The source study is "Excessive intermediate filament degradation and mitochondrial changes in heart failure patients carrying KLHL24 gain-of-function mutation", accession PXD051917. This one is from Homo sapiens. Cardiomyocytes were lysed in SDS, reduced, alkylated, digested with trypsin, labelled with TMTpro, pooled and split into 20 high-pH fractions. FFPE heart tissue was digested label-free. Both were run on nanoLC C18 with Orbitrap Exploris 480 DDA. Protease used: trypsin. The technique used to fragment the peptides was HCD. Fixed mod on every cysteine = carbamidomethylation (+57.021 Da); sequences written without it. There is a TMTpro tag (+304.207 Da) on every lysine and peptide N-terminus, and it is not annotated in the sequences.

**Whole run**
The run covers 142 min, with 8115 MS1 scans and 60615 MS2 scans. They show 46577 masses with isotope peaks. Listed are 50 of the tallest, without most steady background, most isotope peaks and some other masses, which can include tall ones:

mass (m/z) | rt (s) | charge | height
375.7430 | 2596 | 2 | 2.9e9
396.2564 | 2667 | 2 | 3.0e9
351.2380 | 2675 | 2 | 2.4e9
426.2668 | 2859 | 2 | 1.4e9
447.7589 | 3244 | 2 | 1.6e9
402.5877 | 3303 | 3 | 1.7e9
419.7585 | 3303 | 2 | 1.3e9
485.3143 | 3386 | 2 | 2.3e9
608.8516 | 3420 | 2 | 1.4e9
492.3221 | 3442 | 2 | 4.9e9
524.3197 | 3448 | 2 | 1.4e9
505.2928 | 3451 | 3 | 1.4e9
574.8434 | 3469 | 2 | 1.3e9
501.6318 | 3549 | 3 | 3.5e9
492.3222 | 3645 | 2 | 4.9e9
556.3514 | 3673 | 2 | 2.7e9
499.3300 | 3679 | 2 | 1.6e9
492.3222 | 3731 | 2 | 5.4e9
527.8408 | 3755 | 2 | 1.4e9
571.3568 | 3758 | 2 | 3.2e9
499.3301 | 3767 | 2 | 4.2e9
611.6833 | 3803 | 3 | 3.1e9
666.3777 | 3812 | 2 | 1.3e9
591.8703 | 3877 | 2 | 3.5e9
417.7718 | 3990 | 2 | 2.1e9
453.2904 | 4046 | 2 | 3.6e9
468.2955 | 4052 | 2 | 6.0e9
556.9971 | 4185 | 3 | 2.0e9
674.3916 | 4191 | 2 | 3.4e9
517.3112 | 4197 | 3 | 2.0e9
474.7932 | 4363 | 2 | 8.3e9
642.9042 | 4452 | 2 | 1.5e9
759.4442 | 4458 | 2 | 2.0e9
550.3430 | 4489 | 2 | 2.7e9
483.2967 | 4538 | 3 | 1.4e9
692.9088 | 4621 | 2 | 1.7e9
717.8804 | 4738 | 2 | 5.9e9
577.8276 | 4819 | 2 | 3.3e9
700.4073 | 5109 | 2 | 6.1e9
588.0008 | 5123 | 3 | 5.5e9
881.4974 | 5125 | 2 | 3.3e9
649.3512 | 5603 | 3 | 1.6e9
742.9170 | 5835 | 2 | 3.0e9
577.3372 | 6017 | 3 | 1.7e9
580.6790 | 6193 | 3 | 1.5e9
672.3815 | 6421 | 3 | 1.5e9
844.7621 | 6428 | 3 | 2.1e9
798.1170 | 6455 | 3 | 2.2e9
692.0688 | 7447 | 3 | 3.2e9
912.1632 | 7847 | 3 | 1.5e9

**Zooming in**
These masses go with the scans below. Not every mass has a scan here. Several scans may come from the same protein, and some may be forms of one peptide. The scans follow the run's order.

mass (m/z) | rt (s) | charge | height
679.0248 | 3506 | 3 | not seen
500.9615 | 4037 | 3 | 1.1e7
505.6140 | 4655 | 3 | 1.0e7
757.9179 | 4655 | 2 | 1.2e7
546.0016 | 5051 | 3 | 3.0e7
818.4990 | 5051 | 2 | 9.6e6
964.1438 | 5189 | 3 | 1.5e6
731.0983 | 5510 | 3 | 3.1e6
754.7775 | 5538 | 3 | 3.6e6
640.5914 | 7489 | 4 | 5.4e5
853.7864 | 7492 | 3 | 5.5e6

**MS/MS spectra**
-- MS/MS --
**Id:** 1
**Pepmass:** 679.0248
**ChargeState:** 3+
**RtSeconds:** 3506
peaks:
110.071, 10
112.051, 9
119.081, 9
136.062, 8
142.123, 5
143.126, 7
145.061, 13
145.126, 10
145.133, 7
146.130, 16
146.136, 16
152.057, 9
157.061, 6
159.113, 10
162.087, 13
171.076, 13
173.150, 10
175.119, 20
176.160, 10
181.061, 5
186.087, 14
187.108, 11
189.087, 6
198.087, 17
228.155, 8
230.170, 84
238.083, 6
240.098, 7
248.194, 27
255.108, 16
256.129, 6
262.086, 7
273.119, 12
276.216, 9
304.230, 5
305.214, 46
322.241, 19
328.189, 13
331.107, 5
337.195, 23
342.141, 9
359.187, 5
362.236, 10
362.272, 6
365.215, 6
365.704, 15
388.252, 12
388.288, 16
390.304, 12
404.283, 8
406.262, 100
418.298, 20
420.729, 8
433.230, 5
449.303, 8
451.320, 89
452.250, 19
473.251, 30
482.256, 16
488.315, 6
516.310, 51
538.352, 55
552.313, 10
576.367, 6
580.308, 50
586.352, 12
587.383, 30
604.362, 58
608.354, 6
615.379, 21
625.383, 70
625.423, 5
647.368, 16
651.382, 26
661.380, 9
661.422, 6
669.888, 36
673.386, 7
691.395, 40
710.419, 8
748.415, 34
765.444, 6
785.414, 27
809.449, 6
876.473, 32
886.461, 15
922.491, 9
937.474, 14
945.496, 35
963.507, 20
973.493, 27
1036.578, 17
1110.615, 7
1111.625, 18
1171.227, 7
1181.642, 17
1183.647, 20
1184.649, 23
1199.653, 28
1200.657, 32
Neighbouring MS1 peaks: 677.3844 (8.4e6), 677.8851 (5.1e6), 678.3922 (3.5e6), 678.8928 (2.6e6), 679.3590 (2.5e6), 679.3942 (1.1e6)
Potential peptides:
  TPTSGQSVSTCSSK: 99%
Marked peaks: 255.108 [int(SGQ-H2O)], 273.119 [int(SGQ)], 305.214 [intact tag], 406.262 [b1], 451.320 [y1], 538.352 [y2], 576.367 [a3], 586.352 [b3-H2O], 604.362 [b3], 608.354 [y3-NH3], 625.383 [y3], 673.386 [b4-H2O], 691.395 [b4], 748.415 [b5], 785.414 [y4], 876.473 [b6], 886.461 [y5], 945.496 [b7-H2O], 963.507 [b7], 973.493 [y6]

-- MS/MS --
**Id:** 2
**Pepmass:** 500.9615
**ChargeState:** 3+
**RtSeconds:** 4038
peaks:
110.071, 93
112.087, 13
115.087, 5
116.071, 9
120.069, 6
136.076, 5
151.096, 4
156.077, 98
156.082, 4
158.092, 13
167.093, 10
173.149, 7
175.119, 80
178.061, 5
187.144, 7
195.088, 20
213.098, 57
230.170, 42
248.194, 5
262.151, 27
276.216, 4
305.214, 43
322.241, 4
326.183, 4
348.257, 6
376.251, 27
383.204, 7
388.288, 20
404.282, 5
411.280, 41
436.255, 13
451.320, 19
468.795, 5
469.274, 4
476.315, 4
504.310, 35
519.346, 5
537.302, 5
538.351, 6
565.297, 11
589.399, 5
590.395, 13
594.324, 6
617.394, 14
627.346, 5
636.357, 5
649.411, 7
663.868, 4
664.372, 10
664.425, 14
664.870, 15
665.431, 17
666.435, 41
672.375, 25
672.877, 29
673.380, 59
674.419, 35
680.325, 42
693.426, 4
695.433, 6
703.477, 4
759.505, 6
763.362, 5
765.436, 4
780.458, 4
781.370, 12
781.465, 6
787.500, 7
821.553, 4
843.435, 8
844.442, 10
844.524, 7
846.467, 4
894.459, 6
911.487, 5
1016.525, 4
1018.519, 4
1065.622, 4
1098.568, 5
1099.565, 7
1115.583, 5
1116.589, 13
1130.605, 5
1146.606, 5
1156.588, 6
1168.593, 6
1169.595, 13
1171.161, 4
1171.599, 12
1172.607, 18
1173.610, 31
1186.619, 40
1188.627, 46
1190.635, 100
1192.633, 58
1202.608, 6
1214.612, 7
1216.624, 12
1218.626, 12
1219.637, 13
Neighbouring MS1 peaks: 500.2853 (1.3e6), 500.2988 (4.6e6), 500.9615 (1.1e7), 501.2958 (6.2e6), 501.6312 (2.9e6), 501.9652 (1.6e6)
Potential peptides:
  MEDTLKR: 99%
Marked peaks: 112.087 [immonium R-NH3], 158.092 [y1-NH3], 175.119 [y1], 305.214 [intact tag], 411.280 [y4++], 436.255 [b1], 468.795 [y5++], 537.302 [a2], 565.297 [b2], 590.395 [y2-NH3], 680.325 [b3], 703.477 [y3-NH3], 763.362 [b4-H2O], 781.370 [b4], 821.553 [y4], 894.459 [b5], 1065.622 [y6]

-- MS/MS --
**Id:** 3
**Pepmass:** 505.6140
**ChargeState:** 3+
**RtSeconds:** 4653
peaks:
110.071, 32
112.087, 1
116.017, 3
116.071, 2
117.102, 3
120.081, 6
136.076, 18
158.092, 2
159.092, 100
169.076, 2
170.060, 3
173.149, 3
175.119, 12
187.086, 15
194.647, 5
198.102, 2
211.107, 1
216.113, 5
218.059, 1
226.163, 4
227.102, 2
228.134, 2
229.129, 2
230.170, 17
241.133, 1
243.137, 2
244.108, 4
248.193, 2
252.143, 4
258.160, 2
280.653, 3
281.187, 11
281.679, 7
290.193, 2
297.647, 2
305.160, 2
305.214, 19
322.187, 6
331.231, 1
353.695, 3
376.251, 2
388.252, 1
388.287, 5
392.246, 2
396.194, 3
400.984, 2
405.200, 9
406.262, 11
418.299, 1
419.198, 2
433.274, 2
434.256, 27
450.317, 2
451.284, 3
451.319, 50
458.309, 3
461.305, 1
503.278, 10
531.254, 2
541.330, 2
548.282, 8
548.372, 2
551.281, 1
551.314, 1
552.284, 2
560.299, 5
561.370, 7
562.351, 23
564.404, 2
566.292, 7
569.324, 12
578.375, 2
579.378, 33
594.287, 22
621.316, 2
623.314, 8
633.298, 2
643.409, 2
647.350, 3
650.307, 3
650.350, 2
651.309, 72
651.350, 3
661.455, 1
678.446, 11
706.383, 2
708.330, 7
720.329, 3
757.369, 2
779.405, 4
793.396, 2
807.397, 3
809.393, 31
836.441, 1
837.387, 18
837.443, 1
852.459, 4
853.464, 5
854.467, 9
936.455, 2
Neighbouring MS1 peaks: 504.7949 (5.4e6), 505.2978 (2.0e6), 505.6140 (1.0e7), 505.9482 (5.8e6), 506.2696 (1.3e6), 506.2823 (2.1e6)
Potential peptides:
  ECGWVQK: 99%
Marked peaks: 159.092 [immonium W], 216.113 [int(GW-CO)], 218.059 [int(CG)], 226.163 [y1++], 228.134 [int(VQ)], 244.108 [int(GW)], 281.679 [y2-NH3++], 290.193 [y2++], 305.214 [intact tag], 406.262 [a1], 434.256 [b1], 451.319 [y1], 561.370 [y2-H2O], 562.351 [y2-NH3], 566.292 [a2], 579.378 [y2], 594.287 [b2], 623.314 [a3], 633.298 [b3-H2O], 651.309 [b3], 678.446 [y3], 809.393 [a4], 837.387 [b4], 936.455 [b5]

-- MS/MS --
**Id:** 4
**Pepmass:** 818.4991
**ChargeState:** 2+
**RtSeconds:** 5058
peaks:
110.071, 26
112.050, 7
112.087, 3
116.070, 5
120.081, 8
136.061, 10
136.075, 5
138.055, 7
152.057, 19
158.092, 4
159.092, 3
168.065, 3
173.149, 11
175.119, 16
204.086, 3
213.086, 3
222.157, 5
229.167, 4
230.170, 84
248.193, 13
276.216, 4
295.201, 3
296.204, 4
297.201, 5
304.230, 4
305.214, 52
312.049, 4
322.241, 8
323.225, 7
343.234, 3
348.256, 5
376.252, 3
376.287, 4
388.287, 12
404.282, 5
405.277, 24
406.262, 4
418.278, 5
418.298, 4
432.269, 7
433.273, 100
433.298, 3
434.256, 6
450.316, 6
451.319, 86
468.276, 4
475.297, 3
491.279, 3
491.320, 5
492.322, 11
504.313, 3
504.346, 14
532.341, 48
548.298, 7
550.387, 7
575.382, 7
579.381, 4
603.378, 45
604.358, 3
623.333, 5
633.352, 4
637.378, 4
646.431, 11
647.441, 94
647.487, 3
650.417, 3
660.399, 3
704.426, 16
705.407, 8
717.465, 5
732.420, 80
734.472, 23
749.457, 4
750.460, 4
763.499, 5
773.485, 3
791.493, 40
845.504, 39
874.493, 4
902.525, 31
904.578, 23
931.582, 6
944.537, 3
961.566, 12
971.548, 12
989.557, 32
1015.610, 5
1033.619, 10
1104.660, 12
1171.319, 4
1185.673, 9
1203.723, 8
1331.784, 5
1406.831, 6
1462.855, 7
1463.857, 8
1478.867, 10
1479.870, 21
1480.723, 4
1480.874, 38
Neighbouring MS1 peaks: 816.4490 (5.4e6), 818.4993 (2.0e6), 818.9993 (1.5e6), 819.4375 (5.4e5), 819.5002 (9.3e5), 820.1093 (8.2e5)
Potential peptides:
  QVAELGSPVK: 99%
Marked peaks: 305.214 [intact tag], 405.277 [a1], 433.273 [b1], 451.319 [y1], 504.346 [a2], 532.341 [b2], 550.387 [y2], 575.382 [a3], 603.378 [b3], 647.441 [y3], 704.426 [a4], 732.420 [b4], 734.472 [y4], 773.485 [y5-H2O], 791.493 [y5], 845.504 [b5], 902.525 [b6], 904.578 [y6], 961.566 [a7], 971.548 [b7-H2O], 989.557 [b7], 1015.610 [y7-H2O], 1033.619 [y7], 1104.660 [y8], 1185.673 [b9], 1203.723 [y9]
Another precursor seems to contribute: EQALQLAQK [z=2] - 579.381 [y2], 633.352 [b3], 650.417 [y3], 763.499 [y4], 874.493 [b5]

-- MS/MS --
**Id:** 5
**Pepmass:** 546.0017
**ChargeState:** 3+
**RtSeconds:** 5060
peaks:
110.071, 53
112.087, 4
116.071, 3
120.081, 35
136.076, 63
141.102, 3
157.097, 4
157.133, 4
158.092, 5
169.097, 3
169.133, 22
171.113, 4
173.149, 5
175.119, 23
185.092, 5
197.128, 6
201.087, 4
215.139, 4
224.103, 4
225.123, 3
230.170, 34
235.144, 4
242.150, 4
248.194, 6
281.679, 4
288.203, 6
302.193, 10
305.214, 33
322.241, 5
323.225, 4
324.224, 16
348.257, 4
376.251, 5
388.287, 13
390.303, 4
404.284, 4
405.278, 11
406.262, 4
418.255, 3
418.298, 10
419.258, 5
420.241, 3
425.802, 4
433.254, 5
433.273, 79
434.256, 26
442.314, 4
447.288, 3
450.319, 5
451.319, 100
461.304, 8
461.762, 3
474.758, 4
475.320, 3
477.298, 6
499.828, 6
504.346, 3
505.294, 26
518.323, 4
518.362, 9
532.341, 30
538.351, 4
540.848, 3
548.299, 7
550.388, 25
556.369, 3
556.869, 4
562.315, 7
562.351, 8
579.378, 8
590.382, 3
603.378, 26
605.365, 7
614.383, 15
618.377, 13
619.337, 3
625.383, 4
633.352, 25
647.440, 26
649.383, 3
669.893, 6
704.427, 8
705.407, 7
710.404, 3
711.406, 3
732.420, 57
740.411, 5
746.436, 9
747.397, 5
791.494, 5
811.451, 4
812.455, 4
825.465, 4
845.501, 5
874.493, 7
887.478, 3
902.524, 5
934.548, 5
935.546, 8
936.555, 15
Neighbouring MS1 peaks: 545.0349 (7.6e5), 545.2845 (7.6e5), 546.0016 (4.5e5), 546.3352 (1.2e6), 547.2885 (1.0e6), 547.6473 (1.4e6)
The same neutral mass as scan 4, in a different charge state and at about the same time. Shared peaks include scan 4's b3, b4, b5, b6, y1, y2, y3 and y5.
Potential peptides:
  QVAELGSPVK: 99%
Marked peaks: 305.214 [intact tag], 324.224 [y3++], 405.278 [a1], 433.273 [b1], 451.319 [y1], 504.346 [a2], 532.341 [b2], 550.388 [y2], 603.378 [b3], 647.440 [y3], 704.427 [a4], 732.420 [b4], 791.494 [y5], 845.501 [b5], 902.524 [b6]

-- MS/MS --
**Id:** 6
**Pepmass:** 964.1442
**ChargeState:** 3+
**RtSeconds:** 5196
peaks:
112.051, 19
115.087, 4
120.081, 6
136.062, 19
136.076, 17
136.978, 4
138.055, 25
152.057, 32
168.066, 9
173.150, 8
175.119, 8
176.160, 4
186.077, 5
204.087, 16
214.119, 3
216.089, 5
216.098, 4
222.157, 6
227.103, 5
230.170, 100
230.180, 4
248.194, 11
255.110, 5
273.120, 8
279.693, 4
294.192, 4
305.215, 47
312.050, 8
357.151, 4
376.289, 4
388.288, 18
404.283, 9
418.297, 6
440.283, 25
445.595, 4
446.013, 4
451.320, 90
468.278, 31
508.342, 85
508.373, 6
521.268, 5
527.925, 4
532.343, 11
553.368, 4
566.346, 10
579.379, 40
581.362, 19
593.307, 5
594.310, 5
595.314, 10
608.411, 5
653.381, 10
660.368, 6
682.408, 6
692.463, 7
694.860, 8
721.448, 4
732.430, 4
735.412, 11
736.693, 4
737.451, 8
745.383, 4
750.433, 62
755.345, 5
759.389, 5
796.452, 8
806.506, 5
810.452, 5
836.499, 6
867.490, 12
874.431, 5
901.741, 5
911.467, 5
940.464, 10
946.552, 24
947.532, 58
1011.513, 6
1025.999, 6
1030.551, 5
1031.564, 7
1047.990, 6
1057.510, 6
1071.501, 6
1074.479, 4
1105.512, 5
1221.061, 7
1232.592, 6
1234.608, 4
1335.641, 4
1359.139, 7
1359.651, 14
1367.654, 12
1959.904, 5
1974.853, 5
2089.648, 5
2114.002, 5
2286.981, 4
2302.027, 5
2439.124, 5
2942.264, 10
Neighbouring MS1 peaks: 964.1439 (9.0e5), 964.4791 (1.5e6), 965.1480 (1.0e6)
Potential peptides:
  YLTNAYSRDEFTNTCPSDK: 99%
Marked peaks: 120.081 [immonium F], 136.076 [immonium Y], 305.215 [intact tag], 440.283 [a1], 451.320 [y1], 468.278 [b1], 553.368 [a2], 566.346 [y2], 581.362 [b2], 653.381 [y3], 682.408 [b3], 694.860 [b9++], 750.433 [y4], 759.389 [b10++], 796.452 [b4], 867.490 [b5], 874.431 [b12-H2O++], 940.464 [b13++], 1011.513 [y6], 1030.551 [b6], 1047.990 [y15++]

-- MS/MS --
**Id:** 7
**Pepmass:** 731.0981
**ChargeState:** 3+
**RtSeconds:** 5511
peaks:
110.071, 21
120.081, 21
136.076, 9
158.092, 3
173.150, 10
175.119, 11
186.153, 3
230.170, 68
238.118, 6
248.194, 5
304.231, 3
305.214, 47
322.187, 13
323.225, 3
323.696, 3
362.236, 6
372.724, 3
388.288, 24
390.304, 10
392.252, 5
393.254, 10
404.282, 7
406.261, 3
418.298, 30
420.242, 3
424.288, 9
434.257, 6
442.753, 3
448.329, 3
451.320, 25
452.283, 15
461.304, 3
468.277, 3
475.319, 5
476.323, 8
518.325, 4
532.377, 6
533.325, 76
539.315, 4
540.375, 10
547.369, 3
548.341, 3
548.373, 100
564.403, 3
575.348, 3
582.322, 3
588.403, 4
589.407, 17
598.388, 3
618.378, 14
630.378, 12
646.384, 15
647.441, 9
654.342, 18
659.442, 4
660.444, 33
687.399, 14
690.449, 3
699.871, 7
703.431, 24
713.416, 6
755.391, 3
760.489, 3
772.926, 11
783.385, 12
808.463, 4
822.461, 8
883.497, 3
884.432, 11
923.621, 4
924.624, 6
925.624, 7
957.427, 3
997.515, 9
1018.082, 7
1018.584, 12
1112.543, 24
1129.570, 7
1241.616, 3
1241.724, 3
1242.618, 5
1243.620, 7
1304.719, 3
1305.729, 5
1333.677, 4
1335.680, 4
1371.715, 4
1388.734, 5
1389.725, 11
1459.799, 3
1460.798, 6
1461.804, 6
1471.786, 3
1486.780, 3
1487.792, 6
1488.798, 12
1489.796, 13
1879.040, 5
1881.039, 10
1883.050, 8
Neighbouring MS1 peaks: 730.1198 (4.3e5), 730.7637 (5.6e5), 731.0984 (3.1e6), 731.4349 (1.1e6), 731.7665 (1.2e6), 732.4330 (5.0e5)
Potential peptides:
  FSDETLDKVPK: 99%
Marked peaks: 120.081 [immonium F], 305.214 [intact tag], 424.288 [a1], 451.320 [y1], 452.283 [b1], 539.315 [b2], 540.375 [y4++], 548.373 [y2], 647.441 [y3], 654.342 [b3], 755.391 [a4], 760.489 [int(LDKV)], 772.926 [b8++], 783.385 [b4], 822.461 [b9++], 884.432 [b5], 997.515 [b6], 1112.543 [b7]

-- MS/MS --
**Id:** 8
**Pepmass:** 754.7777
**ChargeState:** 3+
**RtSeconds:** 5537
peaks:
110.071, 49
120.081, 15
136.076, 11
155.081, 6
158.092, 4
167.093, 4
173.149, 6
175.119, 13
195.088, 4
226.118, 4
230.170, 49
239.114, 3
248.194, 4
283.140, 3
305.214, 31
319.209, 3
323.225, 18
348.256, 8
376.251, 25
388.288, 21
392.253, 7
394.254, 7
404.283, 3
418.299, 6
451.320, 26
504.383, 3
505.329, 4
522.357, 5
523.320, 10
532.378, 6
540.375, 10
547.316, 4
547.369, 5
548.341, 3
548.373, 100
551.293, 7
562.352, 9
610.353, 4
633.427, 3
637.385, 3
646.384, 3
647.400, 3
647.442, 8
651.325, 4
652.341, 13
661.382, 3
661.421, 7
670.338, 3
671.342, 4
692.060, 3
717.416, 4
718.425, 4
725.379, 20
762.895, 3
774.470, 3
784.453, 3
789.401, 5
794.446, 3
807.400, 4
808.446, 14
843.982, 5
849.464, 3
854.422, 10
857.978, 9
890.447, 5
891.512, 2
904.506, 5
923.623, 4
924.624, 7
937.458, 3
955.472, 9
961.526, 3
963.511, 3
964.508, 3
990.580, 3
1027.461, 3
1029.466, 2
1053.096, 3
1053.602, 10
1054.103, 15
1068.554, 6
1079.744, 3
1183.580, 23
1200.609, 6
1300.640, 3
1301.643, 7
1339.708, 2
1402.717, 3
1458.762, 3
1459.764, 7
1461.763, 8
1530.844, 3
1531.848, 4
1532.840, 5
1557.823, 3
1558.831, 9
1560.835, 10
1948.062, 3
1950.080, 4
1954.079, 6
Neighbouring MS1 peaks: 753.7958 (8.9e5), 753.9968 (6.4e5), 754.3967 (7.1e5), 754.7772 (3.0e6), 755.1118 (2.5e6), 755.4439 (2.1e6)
Compared with scan 7, this peptide measures about 71.04 Da heavier. Recurring here: scan 7's y1, y2, y3 and y4++. Shifted by that mass: that scan's b1 to 523.320 (b2 here), b2 to 610.353 (b3 here), b3 to 725.379 (b4 here), b4 to 854.422 (b5 here), b5 to 955.472 (b6 here).
Potential peptides:
  AFSDETLDKVPK: 99%
Marked peaks: 120.081 [immonium F], 305.214 [intact tag], 348.256 [a1], 376.251 [b1], 451.320 [y1], 523.320 [b2], 540.375 [y4++], 548.373 [y2], 610.353 [b3], 647.400 [int(DKV)], 647.442 [y3], 661.421 [int(LDK)], 725.379 [b4], 808.446 [b9++], 849.464 [b10-NH3++], 854.422 [b5], 857.978 [b10++], 937.458 [b6-H2O], 955.472 [b6], 1068.554 [b7], 1079.744 [y4], 1183.580 [b8]

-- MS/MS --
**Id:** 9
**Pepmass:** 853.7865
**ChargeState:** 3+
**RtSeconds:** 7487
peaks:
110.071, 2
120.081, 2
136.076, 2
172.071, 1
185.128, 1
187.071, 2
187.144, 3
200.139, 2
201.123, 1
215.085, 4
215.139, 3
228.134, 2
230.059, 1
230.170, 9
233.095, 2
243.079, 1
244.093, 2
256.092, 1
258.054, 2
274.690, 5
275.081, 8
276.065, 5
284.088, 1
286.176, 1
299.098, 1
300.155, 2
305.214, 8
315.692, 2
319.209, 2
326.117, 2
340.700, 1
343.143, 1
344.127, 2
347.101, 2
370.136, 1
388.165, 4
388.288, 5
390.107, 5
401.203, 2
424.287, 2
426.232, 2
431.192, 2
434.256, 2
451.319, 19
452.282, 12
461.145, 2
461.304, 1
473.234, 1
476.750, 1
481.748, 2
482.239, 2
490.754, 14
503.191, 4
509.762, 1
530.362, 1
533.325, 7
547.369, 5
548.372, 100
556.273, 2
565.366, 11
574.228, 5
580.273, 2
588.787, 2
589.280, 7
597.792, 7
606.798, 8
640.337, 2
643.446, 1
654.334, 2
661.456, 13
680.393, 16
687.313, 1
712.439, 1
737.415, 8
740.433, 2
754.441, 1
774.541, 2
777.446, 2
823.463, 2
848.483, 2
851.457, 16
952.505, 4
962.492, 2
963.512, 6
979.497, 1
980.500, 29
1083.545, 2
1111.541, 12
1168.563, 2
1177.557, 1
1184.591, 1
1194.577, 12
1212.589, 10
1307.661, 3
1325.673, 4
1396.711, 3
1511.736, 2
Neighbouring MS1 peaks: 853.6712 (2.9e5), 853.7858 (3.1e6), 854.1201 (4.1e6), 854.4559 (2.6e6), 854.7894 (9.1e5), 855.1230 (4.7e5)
Potential peptides:
  FLDGNEMTLADCNLLPK: 99%
Marked peaks: 120.081 [immonium F], 172.071 [int(GN)], 185.128 [int(LA)], 187.071 [int(AD)], 187.144 [int(TL-CO)], 200.139 [int(NL-CO)], 215.085 [int(MT-H2O)], 215.139 [int(TL)], 228.134 [int(NL)], 233.095 [int(MT)], 244.093 [int(NE)], 274.690 [y2++], 275.081 [int(CN)], 276.065 [int(DC)], 286.176 [int(TLA)], 300.155 [int(LAD)], 305.214 [intact tag], 347.101 [int(ADC)], 388.165 [int(CNL)], 390.107 [int(DCN)], 401.203 [int(TLAD)], 424.287 [a1], 451.319 [y1], 452.282 [b1], 461.145 [int(ADCN)], 503.191 [int(DCNL)], 530.362 [y2-H2O], 548.372 [y2], 565.366 [b2], 643.446 [y3-H2O], 661.456 [y3], 680.393 [b3], 737.415 [b4], 774.541 [y4], 823.463 [a5], 851.457 [b5], 952.505 [a6], 962.492 [b6-H2O], 980.500 [b6], 1083.545 [a7], 1111.541 [b7], 1184.591 [a8], 1194.577 [b8-H2O], 1212.589 [b8], 1307.661 [b9-H2O], 1325.673 [b9], 1396.711 [b10], 1511.736 [b11]

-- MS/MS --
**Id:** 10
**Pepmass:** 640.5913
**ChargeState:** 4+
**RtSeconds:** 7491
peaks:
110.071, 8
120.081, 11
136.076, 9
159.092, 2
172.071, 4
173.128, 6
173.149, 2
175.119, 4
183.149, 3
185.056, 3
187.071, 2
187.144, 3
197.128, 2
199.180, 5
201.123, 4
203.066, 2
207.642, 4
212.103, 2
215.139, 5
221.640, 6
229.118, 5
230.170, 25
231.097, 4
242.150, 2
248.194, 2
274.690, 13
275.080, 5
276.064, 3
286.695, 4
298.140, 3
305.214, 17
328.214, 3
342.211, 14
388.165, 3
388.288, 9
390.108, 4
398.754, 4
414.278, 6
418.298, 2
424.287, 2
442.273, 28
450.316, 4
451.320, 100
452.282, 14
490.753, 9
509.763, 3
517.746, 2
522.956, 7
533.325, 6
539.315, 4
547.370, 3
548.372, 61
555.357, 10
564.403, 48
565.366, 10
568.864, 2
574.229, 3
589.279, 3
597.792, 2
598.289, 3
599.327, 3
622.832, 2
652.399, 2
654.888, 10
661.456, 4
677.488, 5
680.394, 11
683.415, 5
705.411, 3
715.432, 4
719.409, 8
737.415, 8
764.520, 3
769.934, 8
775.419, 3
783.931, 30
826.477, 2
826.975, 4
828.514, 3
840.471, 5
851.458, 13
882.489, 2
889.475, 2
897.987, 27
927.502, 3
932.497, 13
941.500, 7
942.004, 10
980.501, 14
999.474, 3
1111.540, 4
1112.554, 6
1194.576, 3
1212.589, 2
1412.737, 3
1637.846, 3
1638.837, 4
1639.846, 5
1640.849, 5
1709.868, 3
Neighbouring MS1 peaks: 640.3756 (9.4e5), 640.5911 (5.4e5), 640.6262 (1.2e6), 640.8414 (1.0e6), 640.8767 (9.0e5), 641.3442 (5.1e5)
The same neutral mass as scan 9, at another charge and at about the same time. Shared peaks include that scan's b5, b6, b7, b8, y1, y2, y2++ and y3.
Potential peptides:
  FLDGNEMTLADCNLLPK: 99%
Marked peaks: 120.081 [immonium F], 274.690 [y2++], 305.214 [intact tag], 388.165 [int(CNL)], 390.108 [int(DCN)], 424.287 [a1], 451.320 [y1], 452.282 [b1], 548.372 [y2], 565.366 [b2], 652.399 [a3], 661.456 [y3], 680.394 [b3], 719.409 [b4-H2O], 737.415 [b4], 851.458 [b5], 980.501 [b6], 1111.540 [b7], 1194.576 [b8-H2O], 1212.589 [b8]

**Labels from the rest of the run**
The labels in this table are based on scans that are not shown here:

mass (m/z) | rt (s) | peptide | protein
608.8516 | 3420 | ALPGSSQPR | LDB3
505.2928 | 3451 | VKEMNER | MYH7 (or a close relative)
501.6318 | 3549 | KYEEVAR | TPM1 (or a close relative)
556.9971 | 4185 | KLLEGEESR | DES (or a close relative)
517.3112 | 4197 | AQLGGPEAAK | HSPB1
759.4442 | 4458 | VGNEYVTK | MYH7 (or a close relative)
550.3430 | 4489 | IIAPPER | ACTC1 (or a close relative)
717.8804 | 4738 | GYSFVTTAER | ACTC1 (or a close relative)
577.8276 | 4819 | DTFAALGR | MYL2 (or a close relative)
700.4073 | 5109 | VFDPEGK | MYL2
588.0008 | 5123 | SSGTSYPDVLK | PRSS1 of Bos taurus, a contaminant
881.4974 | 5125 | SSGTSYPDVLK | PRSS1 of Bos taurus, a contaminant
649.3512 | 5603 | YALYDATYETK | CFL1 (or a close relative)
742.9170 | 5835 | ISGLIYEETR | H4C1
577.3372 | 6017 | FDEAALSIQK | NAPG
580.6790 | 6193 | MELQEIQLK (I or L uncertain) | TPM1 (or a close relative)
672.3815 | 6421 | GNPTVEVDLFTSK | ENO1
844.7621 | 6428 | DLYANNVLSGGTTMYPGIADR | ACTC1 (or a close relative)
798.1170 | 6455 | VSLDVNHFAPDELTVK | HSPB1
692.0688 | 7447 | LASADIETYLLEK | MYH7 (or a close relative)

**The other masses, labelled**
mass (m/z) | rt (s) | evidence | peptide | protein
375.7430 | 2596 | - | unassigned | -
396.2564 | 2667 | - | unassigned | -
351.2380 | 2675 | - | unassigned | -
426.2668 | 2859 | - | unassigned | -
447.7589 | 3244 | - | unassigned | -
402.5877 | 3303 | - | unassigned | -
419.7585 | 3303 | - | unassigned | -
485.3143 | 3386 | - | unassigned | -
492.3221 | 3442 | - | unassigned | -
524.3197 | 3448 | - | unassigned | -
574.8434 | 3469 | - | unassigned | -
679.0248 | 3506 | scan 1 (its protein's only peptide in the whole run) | TPTSGQSVSTCSSK | C18orf21 (rests on one peptide)
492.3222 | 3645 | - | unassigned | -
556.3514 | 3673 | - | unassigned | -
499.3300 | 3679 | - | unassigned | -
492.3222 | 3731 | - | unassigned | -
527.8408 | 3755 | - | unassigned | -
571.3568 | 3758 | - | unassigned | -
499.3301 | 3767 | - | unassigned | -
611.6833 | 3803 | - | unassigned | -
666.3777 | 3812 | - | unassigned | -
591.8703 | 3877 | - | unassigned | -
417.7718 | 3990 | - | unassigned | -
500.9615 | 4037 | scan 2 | MEDTLKR | GARS1
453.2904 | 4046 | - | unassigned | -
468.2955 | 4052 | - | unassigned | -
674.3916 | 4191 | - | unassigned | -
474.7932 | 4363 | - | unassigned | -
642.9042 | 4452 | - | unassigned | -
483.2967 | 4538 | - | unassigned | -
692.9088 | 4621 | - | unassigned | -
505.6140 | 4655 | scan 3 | ECGWVQK | SPON1
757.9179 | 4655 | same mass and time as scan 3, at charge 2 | ECGWVQK | SPON1
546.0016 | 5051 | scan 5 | QVAELGSPVK | SPON1
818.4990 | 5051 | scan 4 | QVAELGSPVK | SPON1
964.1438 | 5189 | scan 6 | YLTNAYSRDEFTNTCPSDK | CLIC4
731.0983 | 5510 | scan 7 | FSDETLDKVPK | SPON1
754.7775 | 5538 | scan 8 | AFSDETLDKVPK | SPON1
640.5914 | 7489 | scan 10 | FLDGNEMTLADCNLLPK | CLIC4
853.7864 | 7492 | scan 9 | FLDGNEMTLADCNLLPK | CLIC4
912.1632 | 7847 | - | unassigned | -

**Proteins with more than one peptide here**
- Scans 3, 4, 5, 7 and 8: 4 peptides of Spondin-1 (SPON1, Q9HCB6). These scans cover residues 28-39, 258-267 and 339-345 of its 807 residues.
- Scans 6, 9 and 10: 2 peptides of Chloride intracellular channel protein 4 (CLIC4, Q9Y696). These scans cover residues 178-194 and 220-238 of its 253 residues.